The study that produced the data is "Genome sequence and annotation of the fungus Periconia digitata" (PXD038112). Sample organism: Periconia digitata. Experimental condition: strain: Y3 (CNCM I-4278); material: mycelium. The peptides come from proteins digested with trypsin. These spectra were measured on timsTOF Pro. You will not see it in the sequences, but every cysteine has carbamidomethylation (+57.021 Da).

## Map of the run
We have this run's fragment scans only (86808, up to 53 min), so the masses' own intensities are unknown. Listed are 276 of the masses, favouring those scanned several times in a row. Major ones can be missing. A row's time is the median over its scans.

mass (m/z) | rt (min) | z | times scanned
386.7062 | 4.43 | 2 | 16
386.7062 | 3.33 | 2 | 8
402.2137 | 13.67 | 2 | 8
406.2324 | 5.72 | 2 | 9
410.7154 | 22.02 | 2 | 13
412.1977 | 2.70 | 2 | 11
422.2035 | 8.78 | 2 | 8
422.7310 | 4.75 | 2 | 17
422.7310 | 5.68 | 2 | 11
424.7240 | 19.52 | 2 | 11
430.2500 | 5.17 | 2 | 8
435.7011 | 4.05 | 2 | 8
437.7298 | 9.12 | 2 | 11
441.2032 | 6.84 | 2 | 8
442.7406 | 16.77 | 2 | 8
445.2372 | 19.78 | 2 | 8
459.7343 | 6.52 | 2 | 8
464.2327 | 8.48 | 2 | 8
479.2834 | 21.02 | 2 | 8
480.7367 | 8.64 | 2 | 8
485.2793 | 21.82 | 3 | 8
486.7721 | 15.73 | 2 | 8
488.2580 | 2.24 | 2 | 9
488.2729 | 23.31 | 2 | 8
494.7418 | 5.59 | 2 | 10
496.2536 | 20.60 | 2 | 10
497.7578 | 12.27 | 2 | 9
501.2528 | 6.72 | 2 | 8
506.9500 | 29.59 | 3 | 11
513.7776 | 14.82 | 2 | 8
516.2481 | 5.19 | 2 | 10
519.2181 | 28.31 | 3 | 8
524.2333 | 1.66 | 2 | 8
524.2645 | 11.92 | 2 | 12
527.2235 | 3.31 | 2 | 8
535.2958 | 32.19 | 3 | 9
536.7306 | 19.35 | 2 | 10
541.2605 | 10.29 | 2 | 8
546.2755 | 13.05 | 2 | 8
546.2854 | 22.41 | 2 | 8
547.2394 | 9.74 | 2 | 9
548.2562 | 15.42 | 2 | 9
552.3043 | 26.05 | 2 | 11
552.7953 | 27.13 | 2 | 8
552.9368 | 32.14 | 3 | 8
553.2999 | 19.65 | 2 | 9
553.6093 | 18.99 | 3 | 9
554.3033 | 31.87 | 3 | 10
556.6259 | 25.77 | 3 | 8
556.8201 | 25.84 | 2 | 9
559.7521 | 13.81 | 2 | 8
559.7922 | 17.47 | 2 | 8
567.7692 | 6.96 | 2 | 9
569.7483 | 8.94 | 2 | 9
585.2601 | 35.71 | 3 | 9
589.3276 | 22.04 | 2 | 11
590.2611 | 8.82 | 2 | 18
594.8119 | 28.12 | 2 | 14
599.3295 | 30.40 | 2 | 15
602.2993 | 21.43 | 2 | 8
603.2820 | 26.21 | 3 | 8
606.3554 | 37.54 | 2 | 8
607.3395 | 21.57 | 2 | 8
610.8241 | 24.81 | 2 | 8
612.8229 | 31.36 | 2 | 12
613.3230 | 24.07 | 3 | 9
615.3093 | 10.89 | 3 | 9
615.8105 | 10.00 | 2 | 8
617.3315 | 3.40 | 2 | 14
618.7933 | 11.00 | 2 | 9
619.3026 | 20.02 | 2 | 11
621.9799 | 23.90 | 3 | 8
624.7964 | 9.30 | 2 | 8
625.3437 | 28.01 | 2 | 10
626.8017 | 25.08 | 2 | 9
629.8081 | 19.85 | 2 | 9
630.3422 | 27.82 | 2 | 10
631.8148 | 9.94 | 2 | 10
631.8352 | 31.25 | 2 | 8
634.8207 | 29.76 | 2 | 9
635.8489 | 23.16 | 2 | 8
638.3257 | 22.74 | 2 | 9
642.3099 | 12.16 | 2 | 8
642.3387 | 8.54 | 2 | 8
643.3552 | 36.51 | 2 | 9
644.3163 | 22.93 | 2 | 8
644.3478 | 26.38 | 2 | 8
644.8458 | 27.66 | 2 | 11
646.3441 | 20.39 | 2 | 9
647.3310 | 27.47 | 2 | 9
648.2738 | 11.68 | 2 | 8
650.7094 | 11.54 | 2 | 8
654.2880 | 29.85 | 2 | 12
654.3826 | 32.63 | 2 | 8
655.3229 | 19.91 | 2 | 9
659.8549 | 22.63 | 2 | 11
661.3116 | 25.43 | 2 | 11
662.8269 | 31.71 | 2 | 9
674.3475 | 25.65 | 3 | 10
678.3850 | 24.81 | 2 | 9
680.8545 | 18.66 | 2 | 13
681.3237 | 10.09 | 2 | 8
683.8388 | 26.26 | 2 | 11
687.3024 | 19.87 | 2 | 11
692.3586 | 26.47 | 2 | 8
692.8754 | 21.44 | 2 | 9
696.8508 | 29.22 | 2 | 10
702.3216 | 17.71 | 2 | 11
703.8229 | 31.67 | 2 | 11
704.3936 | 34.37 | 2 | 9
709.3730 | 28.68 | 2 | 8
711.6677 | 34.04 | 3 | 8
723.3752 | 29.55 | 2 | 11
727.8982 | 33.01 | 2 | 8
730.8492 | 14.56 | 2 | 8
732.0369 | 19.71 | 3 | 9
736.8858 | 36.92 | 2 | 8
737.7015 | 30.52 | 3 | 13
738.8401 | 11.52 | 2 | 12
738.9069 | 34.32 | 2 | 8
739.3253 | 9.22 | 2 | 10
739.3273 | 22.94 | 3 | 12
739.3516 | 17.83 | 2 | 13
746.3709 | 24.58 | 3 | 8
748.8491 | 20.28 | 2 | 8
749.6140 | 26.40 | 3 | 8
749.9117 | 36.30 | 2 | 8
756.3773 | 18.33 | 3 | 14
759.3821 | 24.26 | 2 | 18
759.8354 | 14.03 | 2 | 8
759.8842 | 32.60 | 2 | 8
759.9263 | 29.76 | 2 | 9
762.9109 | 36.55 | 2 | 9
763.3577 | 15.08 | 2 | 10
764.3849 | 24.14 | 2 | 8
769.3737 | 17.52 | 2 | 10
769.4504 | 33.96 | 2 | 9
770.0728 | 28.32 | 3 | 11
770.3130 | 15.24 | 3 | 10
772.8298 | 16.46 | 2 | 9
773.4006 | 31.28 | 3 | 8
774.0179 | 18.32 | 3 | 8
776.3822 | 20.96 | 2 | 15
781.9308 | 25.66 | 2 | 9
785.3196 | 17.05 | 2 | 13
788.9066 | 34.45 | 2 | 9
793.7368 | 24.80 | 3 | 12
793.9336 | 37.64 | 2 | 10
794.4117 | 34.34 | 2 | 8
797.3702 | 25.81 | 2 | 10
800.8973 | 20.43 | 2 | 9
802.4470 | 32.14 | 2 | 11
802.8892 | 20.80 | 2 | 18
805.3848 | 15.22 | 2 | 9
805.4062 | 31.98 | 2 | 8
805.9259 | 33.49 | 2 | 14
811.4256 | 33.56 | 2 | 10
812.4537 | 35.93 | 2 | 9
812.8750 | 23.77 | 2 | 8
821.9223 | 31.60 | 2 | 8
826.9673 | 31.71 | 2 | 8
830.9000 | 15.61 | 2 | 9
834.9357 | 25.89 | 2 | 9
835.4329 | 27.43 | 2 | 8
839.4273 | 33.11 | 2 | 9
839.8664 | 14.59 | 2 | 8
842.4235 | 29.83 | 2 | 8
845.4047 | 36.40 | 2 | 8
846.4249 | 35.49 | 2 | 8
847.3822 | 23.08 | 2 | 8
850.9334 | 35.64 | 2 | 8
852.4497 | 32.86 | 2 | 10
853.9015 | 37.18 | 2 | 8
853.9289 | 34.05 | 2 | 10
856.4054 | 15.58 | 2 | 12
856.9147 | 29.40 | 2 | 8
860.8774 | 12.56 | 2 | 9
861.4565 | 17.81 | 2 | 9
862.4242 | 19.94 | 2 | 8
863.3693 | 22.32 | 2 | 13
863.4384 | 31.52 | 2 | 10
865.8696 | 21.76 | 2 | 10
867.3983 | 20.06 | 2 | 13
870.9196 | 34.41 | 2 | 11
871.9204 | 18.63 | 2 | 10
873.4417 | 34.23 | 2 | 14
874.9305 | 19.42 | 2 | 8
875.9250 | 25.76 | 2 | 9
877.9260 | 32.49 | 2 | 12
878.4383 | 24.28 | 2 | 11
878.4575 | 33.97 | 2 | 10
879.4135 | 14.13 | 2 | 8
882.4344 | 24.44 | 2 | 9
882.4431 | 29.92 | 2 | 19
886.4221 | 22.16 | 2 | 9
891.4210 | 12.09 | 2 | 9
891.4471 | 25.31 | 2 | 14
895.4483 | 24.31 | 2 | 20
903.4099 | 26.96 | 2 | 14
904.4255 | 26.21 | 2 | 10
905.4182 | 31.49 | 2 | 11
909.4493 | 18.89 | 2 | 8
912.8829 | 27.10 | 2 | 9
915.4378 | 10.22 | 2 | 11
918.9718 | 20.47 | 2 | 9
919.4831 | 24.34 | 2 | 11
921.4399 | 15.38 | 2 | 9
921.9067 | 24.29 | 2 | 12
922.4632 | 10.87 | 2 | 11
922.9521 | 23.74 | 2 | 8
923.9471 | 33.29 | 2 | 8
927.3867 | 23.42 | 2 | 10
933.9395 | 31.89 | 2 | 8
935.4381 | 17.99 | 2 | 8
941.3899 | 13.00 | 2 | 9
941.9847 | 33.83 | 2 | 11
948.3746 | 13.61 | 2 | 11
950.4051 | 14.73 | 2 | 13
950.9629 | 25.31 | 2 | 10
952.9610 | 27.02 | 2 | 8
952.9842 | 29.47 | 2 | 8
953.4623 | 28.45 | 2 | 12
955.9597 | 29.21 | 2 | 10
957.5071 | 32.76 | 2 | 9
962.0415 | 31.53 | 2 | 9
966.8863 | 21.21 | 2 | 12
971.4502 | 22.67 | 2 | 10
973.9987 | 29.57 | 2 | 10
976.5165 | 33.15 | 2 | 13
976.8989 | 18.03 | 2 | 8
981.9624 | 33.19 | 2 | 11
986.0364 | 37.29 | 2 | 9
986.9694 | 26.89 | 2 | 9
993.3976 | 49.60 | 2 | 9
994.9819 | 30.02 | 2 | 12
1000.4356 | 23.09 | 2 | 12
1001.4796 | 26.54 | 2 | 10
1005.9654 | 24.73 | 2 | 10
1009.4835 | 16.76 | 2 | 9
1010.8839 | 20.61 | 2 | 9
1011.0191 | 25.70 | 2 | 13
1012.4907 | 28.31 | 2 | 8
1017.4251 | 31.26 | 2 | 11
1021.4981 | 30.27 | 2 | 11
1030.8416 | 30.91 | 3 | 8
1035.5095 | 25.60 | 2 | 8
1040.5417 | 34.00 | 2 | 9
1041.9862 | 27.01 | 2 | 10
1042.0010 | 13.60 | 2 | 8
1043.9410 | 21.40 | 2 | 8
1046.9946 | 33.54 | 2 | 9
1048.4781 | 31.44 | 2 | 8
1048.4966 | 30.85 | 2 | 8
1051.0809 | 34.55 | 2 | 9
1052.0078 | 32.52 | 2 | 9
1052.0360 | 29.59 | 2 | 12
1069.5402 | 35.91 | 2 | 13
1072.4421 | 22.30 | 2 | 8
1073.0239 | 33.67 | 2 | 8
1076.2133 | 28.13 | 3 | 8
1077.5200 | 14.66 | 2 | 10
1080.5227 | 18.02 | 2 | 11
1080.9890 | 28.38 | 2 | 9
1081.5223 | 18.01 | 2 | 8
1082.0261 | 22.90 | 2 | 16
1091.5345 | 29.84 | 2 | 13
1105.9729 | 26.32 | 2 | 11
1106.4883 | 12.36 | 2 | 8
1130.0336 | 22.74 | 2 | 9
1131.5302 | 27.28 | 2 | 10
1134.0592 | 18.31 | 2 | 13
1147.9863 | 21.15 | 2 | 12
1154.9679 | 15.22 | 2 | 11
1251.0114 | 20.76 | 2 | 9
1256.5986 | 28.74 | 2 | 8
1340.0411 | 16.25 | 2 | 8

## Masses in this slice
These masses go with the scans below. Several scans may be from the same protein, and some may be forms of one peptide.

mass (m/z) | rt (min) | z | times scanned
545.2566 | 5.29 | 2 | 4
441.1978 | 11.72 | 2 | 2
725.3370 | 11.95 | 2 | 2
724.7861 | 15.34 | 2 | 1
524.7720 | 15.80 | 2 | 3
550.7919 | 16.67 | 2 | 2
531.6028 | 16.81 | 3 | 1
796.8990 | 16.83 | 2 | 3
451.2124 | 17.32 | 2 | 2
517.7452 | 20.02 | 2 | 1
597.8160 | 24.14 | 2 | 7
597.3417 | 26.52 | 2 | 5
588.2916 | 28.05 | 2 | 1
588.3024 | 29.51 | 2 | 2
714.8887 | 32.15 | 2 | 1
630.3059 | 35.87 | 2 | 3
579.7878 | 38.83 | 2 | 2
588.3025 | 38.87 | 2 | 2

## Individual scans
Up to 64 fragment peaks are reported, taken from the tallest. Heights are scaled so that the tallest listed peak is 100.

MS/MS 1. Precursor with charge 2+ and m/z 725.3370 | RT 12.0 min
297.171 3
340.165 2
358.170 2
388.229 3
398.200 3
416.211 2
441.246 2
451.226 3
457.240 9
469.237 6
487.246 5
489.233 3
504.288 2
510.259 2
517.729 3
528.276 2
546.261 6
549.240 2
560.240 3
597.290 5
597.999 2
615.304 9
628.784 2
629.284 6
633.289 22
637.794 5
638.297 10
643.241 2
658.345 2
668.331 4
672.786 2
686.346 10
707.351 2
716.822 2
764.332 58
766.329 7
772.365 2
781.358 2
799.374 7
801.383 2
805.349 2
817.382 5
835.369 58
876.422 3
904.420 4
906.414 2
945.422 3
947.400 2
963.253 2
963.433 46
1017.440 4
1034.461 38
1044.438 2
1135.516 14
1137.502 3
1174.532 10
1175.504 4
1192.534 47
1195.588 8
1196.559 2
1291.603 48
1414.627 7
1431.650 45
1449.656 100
Peptide call: SAVGTAQAMSGDQAR - 99%
Fragment ions: internal GTAQ at 358.17, b5-H2O at 398.20, b5 at 416.21, b6-H2O at 469.24, b6 at 487.25, y4 at 489.23, y10++ at 517.73, y5 at 546.26, b7-H2O at 597.29, b7 at 615.30, y6 at 633.29, y13-NH3++ at 637.79, a8 at 658.35, b8-H2O at 668.33, b8 at 686.35, prec-NH3++ at 716.82, y7 at 764.33, b9-H2O at 799.37, b9 at 817.38, y8 at 835.37, a10 at 876.42, b10 at 904.42, y9-H2O at 945.42, y9 at 963.43, y10-NH3 at 1017.44, y10 at 1034.46, y11 at 1135.52, y12-H2O at 1174.53, y12-NH3 at 1175.50, y12 at 1192.53, y13 at 1291.60

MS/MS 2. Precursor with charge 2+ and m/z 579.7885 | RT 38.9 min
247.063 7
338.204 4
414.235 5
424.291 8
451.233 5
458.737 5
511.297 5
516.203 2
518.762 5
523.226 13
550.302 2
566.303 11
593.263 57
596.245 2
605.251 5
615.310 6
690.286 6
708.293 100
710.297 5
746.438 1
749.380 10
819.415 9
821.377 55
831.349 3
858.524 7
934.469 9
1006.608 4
Peptide call: [-17.0265]-QILLDAMDTR - 90%
Fragment ions: b3 at 338.20, y8-H2O++ at 458.74, y5 at 593.26, y6-H2O at 690.29, y6 at 708.29, y7 at 821.38, y8 at 934.47

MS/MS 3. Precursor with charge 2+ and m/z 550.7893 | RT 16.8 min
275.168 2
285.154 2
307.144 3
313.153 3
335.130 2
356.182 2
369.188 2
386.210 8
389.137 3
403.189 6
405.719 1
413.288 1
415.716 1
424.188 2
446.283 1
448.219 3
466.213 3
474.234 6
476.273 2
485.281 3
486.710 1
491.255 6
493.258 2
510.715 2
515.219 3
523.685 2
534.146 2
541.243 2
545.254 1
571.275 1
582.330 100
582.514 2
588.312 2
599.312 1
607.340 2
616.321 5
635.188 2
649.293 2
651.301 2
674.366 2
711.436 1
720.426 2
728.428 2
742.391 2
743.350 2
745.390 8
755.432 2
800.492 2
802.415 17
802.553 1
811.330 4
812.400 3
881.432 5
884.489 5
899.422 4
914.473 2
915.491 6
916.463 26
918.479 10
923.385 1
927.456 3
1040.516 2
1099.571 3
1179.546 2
Peptide call: ALNGYPVPNR - 99%
Fragment ions: internal LNG at 285.15, internal NGY at 335.13, y3-NH3 at 369.19, y3 at 386.21, internal LNGY at 448.22, y4 at 485.28, y5 at 582.33, a6 at 588.31, b6 at 616.32, y6 at 745.39, y7 at 802.42, y8-NH3 at 899.42, y8 at 916.46

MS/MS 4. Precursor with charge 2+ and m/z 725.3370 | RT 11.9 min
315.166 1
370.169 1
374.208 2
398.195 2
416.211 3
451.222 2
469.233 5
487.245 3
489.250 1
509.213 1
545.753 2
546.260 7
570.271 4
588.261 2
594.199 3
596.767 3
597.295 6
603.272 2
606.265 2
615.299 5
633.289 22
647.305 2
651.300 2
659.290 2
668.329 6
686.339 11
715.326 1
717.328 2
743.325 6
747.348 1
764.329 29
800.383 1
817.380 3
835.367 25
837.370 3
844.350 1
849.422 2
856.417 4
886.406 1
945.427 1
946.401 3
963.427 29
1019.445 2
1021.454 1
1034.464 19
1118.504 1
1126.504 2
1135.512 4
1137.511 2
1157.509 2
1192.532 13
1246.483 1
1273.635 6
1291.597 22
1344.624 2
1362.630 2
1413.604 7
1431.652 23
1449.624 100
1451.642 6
The same precursor as scan 1 and at about the same time. Shared peaks include scan 1's y6, y7, y8, y9, y10, y11, y12 and y13.
Peptide call: SAVGTAQAMSGDQAR - 99%
Fragment ions: b4 at 315.17, y3 at 374.21, b5-H2O at 398.20, b5 at 416.21, b6-H2O at 469.23, b6 at 487.25, y10-NH3++ at 509.21, y5 at 546.26, y12-NH3++ at 588.26, y12++ at 596.77, b7-H2O at 597.30, b7 at 615.30, y6 at 633.29, b8-H2O at 668.33, b8 at 686.34, y7 at 764.33, b9 at 817.38, y8 at 835.37, b10-H2O at 886.41, y9-H2O at 945.43, y9-NH3 at 946.40, y9 at 963.43, y10 at 1034.46, y11 at 1135.51, y12 at 1192.53, y13 at 1291.60, y14-H2O at 1344.62, y14 at 1362.63
Likely co-fragmented peptide: DEDAYIHSDAEGK/2 at m/z 725.30, with b5 at 594.20, y6 at 606.27, y7 at 743.33, b11 at 1246.48

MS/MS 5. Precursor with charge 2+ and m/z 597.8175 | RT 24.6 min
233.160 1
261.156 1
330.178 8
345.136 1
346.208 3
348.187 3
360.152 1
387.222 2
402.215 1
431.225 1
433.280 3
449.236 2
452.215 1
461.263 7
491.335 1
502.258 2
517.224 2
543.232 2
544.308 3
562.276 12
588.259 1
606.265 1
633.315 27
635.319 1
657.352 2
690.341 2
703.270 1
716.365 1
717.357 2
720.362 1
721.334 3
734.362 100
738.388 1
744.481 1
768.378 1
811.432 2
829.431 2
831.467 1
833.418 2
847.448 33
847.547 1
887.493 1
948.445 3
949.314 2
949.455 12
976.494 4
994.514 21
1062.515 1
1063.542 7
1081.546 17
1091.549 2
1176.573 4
Peptide call: LSFITATDQAK - 99%
Fragment ions: internal FI at 261.16, b3-H2O at 330.18, internal TDQ at 345.14, y3 at 346.21, b3 at 348.19, internal ITAT at 387.22, internal SFIT at 449.24, b5-H2O at 544.31, y5 at 562.28, y6 at 633.32, y7 at 734.36, y8-H2O at 829.43, y8 at 847.45, y9-H2O at 976.49, y9 at 994.51, y10-H2O at 1063.54, y10 at 1081.55

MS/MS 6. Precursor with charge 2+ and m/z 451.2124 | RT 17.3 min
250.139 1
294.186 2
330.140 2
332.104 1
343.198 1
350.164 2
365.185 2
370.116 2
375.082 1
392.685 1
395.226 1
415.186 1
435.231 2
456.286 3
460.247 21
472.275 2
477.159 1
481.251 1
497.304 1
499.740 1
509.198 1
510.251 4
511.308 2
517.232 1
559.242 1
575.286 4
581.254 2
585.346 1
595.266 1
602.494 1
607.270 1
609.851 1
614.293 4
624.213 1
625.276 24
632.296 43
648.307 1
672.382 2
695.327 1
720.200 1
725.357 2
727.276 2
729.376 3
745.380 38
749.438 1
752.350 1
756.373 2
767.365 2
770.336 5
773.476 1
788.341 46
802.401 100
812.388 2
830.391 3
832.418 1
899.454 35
Peptide call: LYDDTFK - 99%
Fragment ions: internal DDT at 332.10, y3 at 395.23, y4 at 510.25, y5-H2O at 607.27, y5 at 625.28, y6-H2O at 770.34, y6 at 788.34

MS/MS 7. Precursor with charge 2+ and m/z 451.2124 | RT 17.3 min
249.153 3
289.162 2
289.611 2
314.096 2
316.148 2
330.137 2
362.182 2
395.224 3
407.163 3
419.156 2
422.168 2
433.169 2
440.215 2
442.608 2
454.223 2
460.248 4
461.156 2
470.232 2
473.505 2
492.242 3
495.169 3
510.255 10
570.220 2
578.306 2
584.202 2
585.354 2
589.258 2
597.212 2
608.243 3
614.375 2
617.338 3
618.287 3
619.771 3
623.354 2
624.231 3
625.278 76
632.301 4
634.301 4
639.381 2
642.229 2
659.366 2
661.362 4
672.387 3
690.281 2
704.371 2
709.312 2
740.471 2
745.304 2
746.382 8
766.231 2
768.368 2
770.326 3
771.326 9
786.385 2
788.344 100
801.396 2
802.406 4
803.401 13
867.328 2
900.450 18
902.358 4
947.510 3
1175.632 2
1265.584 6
Same precursor as scan 6 and at about the same time. The peaks in common include scan 6's y3, y4, y5 and y6.
Peptide call: LYDDTFK - 95%
Fragment ions: y3 at 395.22, y4-H2O at 492.24, internal YDDT at 495.17, y4 at 510.26, y5 at 625.28, y6-H2O at 770.33, y6-NH3 at 771.33, y6 at 788.34

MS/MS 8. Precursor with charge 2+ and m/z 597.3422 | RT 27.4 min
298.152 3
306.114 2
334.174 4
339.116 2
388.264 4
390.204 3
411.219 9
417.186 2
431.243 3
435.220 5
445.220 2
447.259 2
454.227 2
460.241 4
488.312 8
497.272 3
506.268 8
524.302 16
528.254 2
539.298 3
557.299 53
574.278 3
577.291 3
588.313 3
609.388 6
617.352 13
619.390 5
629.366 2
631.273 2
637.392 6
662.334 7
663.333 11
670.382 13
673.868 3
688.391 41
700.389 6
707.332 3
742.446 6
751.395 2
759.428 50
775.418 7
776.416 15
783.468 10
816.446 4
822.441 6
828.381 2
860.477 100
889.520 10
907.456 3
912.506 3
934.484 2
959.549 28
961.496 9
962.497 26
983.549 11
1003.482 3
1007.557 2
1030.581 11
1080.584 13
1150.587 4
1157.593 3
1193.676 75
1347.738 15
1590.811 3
Peptide call: LPAELIPPSTR - 99%
Fragment ions: b4 at 411.22, y4 at 460.24, b5 at 524.30, y5 at 557.30, a6 at 609.39, b6 at 637.39, y6 at 670.38, y7 at 783.47, y8 at 912.51, y9 at 983.55, y10 at 1080.58, prec at 1193.68

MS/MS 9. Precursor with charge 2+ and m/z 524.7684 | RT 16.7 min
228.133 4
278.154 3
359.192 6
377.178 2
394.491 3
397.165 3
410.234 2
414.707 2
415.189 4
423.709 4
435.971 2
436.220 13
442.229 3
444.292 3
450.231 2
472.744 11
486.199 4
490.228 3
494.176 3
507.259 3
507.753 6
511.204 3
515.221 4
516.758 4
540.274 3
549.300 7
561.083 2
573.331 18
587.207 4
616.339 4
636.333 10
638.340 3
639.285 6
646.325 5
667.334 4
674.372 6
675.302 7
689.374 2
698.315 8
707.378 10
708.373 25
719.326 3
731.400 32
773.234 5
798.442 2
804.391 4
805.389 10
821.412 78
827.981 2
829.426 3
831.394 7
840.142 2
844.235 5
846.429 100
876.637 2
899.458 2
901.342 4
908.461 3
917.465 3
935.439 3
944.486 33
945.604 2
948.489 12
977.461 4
Peptide call: NLNASIGTMK - 99%
Fragment ions: b2 at 228.13, y2 at 278.15, internal SIGT at 359.19, y4 at 436.22, y5 at 549.30, y6 at 636.33, y7-H2O at 689.37, y7 at 707.38, y8-NH3 at 804.39, y8 at 821.41, y9-NH3 at 917.47

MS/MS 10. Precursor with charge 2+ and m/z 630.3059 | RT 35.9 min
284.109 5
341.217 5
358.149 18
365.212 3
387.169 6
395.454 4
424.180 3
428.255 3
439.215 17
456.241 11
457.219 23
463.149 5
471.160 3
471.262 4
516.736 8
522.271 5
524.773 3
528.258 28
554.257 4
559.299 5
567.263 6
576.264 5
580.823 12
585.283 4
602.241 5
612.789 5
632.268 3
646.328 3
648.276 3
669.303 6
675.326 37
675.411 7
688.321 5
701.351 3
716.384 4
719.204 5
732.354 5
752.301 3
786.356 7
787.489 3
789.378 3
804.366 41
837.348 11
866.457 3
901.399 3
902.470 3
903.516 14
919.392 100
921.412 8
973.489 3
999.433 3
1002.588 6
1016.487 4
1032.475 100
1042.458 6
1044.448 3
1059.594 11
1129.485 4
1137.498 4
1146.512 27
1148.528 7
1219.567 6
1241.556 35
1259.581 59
Peptide call: LNLDEFAVAMH - 99%
Fragment ions: b3 at 341.22, y3 at 358.15, b4-NH3 at 439.22, b4 at 456.24, y4 at 457.22, y9++ at 516.74, y5 at 528.26, b5-H2O at 567.26, b5 at 585.28, y6 at 675.33, b6 at 732.35, b7-NH3 at 786.36, y7 at 804.37, y8-H2O at 901.40, b8 at 902.47, y8 at 919.39, b9 at 973.49, y9 at 1032.48, y10-NH3 at 1129.49, y10 at 1146.51

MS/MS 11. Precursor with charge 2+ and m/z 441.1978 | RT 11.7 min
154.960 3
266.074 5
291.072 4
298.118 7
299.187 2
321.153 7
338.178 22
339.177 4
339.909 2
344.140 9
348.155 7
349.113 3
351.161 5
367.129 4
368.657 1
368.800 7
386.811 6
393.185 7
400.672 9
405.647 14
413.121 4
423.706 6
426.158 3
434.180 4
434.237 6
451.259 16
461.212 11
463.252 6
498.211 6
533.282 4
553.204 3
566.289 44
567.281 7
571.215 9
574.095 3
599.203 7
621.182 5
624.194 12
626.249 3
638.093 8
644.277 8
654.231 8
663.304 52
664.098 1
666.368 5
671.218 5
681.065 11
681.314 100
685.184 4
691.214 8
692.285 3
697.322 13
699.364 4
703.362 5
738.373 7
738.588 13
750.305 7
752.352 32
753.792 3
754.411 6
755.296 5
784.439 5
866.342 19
Peptide call: EADDLYR - 99%
Fragment ions: y2-NH3 at 321.15, y2 at 338.18, internal DDL at 344.14, b4-H2O at 413.12, y3-NH3 at 434.24, y3 at 451.26, y4 at 566.29, y5-H2O at 663.30, y5 at 681.31, y6 at 752.35

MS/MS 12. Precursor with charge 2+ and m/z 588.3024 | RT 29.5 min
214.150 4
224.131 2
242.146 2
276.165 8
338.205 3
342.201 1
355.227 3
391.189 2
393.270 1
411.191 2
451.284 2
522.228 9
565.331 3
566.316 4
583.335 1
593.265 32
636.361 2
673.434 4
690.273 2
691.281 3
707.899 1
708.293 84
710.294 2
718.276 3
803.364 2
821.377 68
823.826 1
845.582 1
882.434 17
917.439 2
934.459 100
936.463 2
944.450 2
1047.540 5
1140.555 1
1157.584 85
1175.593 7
Against scan 2, the neutral mass is about 17.03 Da heavier. Recurring here: scan 2's y5, y6, y7 and y8. Moved by the same mass: that scan's b3 to 355.23.
Peptide call: QILLDAMDTR - 99%
Fragment ions: a2 at 214.15, b2 at 242.15, y2 at 276.17, b3-NH3 at 338.21, internal LLD at 342.20, b3 at 355.23, y3 at 391.19, y7++ at 411.19, b4-NH3 at 451.28, y4 at 522.23, b5-H2O at 565.33, b5-NH3 at 566.32, b5 at 583.34, y5 at 593.27, b6-H2O at 636.36, y6-H2O at 690.27, y6 at 708.29, y7-H2O at 803.36, y7 at 821.38, b8-H2O at 882.43, y8-NH3 at 917.44, y8 at 934.46, y9 at 1047.54, prec at 1175.59

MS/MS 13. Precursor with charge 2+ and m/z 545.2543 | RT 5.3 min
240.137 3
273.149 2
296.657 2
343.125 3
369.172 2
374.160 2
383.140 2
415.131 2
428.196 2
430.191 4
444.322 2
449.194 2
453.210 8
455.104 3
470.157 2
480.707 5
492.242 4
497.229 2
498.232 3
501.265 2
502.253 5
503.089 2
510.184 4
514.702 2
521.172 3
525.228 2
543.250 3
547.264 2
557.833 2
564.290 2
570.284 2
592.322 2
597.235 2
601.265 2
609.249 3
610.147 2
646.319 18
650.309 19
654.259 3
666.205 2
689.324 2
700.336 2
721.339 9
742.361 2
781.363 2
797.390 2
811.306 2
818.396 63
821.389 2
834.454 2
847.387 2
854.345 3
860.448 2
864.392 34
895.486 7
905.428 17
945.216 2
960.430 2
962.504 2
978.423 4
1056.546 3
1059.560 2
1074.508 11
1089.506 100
Peptide call: SPSPASATSER - 80% / none of these - 20%
Fragment ions: b4 at 369.17, y3-NH3 at 374.16, y4 at 492.24, y6 at 650.31, y7 at 721.34, y8 at 818.40, y9 at 905.43, prec at 1089.51

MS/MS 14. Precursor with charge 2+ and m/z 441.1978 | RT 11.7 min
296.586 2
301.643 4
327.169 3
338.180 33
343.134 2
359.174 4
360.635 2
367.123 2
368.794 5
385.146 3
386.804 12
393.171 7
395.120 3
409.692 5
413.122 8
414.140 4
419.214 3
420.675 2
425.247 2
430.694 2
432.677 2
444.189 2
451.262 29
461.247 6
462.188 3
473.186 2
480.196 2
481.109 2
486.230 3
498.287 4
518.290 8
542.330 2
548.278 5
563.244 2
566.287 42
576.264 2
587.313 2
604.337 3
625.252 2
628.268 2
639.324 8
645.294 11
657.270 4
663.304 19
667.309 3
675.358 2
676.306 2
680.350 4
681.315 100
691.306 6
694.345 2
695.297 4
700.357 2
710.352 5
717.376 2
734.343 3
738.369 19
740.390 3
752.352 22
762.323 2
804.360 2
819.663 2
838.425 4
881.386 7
The same precursor as scan 11 and at about the same time. The peaks in common include scan 11's y2, y3, y4, y5 and y6.
Peptide call: EADDLYR - 99%
Fragment ions: y2 at 338.18, y3 at 451.26, y4-H2O at 548.28, y4 at 566.29, y5-H2O at 663.30, y5 at 681.32, y6-H2O at 734.34, y6 at 752.35

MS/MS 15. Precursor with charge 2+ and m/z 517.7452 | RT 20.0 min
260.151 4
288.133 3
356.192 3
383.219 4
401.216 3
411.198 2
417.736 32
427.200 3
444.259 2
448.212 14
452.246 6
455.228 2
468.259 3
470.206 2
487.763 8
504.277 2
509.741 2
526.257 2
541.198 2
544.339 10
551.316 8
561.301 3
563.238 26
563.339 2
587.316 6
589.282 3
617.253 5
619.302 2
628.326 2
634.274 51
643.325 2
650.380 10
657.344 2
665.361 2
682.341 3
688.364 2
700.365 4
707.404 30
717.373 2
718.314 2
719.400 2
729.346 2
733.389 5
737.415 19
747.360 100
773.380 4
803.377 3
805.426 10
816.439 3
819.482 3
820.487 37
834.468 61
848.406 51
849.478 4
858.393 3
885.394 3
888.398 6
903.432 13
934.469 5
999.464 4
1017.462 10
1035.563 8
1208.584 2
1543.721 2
Peptide call: WTLADSADR - 99%
Fragment ions: b2 at 288.13, b3 at 401.22, y4 at 448.21, y5 at 563.24, y6-NH3 at 617.25, y6 at 634.27, y7-H2O at 729.35, y7 at 747.36, y8 at 848.41

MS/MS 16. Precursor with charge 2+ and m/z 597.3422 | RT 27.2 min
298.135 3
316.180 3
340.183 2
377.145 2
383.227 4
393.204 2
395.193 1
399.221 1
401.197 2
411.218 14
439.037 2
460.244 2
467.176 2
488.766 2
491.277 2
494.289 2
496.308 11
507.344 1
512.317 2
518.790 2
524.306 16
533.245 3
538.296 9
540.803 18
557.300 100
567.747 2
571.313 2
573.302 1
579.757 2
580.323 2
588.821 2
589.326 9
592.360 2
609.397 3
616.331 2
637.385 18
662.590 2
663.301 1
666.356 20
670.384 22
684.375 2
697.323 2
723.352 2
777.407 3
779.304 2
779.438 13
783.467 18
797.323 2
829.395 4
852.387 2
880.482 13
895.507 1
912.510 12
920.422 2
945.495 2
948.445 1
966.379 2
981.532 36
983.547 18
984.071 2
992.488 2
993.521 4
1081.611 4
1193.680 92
Same precursor as scan 8 and at about the same time. Recurring here: that scan's b5, b6, y4, y5, y6, y7, y8 and y9.
Peptide call: LPAELIPPSTR - 99%
Fragment ions: internal PAE at 298.14, a4 at 383.23, b4 at 411.22, y4 at 460.24, a5 at 496.31, b5 at 524.31, y10++ at 540.80, y5 at 557.30, a6 at 609.40, b6 at 637.39, y6 at 670.38, y7 at 783.47, y8 at 912.51, y9 at 983.55, prec at 1193.68

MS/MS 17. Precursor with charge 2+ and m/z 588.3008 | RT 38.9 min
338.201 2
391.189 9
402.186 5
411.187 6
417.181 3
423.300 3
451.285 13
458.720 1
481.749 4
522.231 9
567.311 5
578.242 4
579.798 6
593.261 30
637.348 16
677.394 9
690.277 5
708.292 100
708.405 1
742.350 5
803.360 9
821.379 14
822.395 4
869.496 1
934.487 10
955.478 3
Same precursor as scan 12, but 9 min later. The peaks in common include scan 12's y3, y4, y5, y6, y7 and y7++.
Peptide call: QILLDAMDTR - 99%
Fragment ions: b3-NH3 at 338.20, y3 at 391.19, y7-H2O++ at 402.19, y7++ at 411.19, b4-NH3 at 451.29, y8-H2O++ at 458.72, y4 at 522.23, prec-NH3++ at 579.80, y5 at 593.26, b6-NH3 at 637.35, y6-H2O at 690.28, y6 at 708.29, y7-H2O at 803.36, y7 at 821.38

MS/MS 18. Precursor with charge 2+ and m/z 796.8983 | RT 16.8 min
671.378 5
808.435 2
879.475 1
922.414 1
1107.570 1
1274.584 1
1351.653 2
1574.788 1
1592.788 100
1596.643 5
Peptide call: LQEDIDAHPQASLR - 90%
Fragment ions: y6 at 671.38, y7 at 808.44, y8 at 879.48, b8 at 922.41, y10 at 1107.57, y12 at 1351.65, prec at 1592.79

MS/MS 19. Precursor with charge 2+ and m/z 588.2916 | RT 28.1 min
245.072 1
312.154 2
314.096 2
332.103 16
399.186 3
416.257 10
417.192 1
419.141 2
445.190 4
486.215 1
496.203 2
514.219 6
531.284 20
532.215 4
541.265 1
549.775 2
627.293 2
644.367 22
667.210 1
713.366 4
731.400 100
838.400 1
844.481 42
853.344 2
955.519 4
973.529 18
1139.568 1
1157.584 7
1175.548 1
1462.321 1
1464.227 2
Peptide call: SDELSLDQLR - 99%
Fragment ions: b3-H2O at 314.10, b3 at 332.10, y3 at 416.26, a4 at 417.19, b4 at 445.19, y4 at 531.28, b5 at 532.22, b6-H2O at 627.29, y5 at 644.37, y6 at 731.40, y7 at 844.48, y8-H2O at 955.52, y8 at 973.53

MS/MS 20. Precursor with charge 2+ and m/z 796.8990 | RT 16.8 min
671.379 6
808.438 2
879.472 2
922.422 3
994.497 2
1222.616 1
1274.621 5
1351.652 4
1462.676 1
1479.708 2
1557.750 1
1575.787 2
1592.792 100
The same precursor as scan 18 and at about the same time. Shared peaks include scan 18's b8, y6, y7, y8 and y12.
Peptide call: LQEDIDAHPQASLR - 99%
Fragment ions: y6 at 671.38, y7 at 808.44, y8 at 879.47, b8 at 922.42, y9 at 994.50, y11 at 1222.62, y12 at 1351.65, y13-NH3 at 1462.68, y13 at 1479.71, prec at 1592.79

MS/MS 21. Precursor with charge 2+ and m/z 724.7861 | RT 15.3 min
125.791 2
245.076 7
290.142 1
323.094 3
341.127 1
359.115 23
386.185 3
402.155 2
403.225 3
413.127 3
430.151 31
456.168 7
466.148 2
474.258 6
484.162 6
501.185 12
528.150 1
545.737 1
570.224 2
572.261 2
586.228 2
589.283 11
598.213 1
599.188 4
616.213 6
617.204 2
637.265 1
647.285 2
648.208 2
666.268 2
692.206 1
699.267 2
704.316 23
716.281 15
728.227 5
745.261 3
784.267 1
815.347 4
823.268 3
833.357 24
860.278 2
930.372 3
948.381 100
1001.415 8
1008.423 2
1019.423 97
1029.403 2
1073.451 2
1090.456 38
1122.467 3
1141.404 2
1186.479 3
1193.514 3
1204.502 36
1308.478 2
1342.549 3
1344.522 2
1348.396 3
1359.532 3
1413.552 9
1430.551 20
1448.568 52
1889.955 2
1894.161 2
Peptide call: DENAADEDDALDR - 99%
Fragment ions: b2 at 245.08, y2 at 290.14, b3 at 359.12, a4 at 402.16, y3 at 403.23, b4-NH3 at 413.13, b4 at 430.15, y4 at 474.26, b5-NH3 at 484.16, b5 at 501.19, y10++ at 545.74, y5-NH3 at 572.26, y5 at 589.28, b6-H2O at 598.21, b6-NH3 at 599.19, b6 at 616.21, y6 at 704.32, prec-NH3++ at 716.28, b7-NH3 at 728.23, b7 at 745.26, y7-H2O at 815.35, y7 at 833.36, b8 at 860.28, y8-H2O at 930.37, y8 at 948.38, y9-H2O at 1001.42, y9 at 1019.42, y10-NH3 at 1073.45, y10 at 1090.46, b11-H2O at 1141.40, y11-H2O at 1186.48, y11 at 1204.50, prec at 1448.57

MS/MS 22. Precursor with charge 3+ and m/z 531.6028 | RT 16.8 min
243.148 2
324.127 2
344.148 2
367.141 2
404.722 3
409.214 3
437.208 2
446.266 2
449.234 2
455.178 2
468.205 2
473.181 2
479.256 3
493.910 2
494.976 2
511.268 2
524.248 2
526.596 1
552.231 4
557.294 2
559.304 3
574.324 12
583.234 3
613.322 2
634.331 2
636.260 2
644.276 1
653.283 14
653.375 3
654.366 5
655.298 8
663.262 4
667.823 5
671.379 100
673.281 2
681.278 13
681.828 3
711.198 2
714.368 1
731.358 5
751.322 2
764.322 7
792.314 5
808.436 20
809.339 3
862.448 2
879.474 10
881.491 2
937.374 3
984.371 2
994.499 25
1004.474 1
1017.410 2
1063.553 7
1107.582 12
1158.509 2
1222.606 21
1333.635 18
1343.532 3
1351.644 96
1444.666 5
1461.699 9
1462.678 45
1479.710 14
Same neutral mass as scan 20, at another charge and at about the same time. Shared peaks include that scan's y6, y7, y8, y9, y11, y12 and y13.
Peptide call: LQEDIDAHPQASLR - 99%
Fragment ions: internal DAH at 324.13, y7++ at 404.72, internal IDAH at 437.21, y4 at 446.27, b4-H2O at 468.21, internal EDID at 473.18, y13+++ at 493.91, y5-NH3 at 557.29, y5 at 574.32, y6 at 671.38, y13-H2O++ at 731.36, y7 at 808.44, y8-NH3 at 862.45, y8 at 879.47, y9 at 994.50, y10 at 1107.58, y11 at 1222.61, y12-H2O at 1333.64, y12 at 1351.64, y13-H2O at 1461.70, y13-NH3 at 1462.68, y13 at 1479.71

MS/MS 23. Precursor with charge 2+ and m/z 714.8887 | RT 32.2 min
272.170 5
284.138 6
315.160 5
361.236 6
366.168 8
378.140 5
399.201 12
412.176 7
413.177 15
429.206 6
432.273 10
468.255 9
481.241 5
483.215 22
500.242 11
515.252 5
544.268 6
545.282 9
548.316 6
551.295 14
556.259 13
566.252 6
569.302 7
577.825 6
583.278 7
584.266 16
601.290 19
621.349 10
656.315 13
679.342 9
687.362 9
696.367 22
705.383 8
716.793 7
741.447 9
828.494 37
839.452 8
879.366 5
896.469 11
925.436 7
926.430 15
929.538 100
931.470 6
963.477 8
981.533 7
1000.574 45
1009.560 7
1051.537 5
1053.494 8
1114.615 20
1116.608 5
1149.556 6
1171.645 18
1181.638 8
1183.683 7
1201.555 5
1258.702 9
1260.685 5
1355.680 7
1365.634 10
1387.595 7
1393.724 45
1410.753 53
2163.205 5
Peptide call: GLSGNATIPWAITK - 99%
Fragment ions: internal PW at 284.14, b4 at 315.16, b5-NH3 at 412.18, b5 at 429.21, y4 at 432.27, internal IPWA at 468.26, b6-NH3 at 483.22, b6 at 500.24, internal PWAIT at 569.30, b7-H2O at 583.28, b7-NH3 at 584.27, b7 at 601.29, b8-H2O at 696.37, y7 at 828.49, y8 at 929.54, y9 at 1000.57, y10 at 1114.62, y11 at 1171.65

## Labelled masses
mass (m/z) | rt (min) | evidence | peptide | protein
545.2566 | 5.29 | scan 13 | SPSPASATSER (uncertain) | Actin cytoskeleton-regulatory complex protein PAN1 (A0A9W4XWY8), if the peptide is right
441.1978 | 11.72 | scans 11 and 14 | EADDLYR | Actin cytoskeleton-regulatory complex protein PAN1 (A0A9W4XWY8)
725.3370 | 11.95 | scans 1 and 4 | SAVGTAQAMSGDQAR | Actin cytoskeleton-regulatory complex protein PAN1 (A0A9W4XWY8)
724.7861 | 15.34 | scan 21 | DENAADEDDALDR | Actin cytoskeleton-regulatory complex protein PAN1 (A0A9W4XWY8)
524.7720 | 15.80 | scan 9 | NLNASIGTMK | Actin cytoskeleton-regulatory complex protein PAN1 (A0A9W4XWY8)
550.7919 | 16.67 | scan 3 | ALNGYPVPNR | Actin cytoskeleton-regulatory complex protein PAN1 (A0A9W4XWY8)
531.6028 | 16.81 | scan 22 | LQEDIDAHPQASLR | Actin cytoskeleton-regulatory complex protein PAN1 (A0A9W4XWY8)
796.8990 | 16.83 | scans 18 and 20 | LQEDIDAHPQASLR | Actin cytoskeleton-regulatory complex protein PAN1 (A0A9W4XWY8)
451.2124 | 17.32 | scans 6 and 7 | LYDDTFK | Actin cytoskeleton-regulatory complex protein PAN1 (A0A9W4XWY8)
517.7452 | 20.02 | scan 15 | WTLADSADR | Actin cytoskeleton-regulatory complex protein PAN1 (A0A9W4XWY8)
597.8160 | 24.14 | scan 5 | LSFITATDQAK | Actin cytoskeleton-regulatory complex protein PAN1 (A0A9W4XWY8)
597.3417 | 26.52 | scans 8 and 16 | LPAELIPPSTR | Actin cytoskeleton-regulatory complex protein PAN1 (A0A9W4XWY8)
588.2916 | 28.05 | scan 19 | SDELSLDQLR | Actin cytoskeleton-regulatory complex protein PAN1 (A0A9W4XWY8)
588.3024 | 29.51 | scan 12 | QILLDAMDTR | Actin cytoskeleton-regulatory complex protein PAN1 (A0A9W4XWY8)
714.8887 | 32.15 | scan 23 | GLSGNATIPWAITK | Actin cytoskeleton-regulatory complex protein PAN1 (A0A9W4XWY8)
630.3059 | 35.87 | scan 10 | LNLDEFAVAMH | Actin cytoskeleton-regulatory complex protein PAN1 (A0A9W4XWY8)
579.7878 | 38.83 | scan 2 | [-17.0265]-QILLDAMDTR | Actin cytoskeleton-regulatory complex protein PAN1 (A0A9W4XWY8)
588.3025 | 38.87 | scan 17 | QILLDAMDTR | Actin cytoskeleton-regulatory complex protein PAN1 (A0A9W4XWY8)

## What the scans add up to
- Scans 1, 2, 3, 4, 5, 6, 7, 8, 9, 10, 11, 12, 14, 15, 16, 17, 18, 19, 20, 21, 22 and 23: 14 peptides of Actin cytoskeleton-regulatory complex protein PAN1 (PDIGIT_LOCUS14831, A0A9W4XWY8). These scans cover residues 155-165, 172-186, 409-422, 427-433, 466-474, 477-487, 492-522, 604-613, 620-642, 647-653 and 658-671 of its 1402 residues. Scan 13 may belong here too.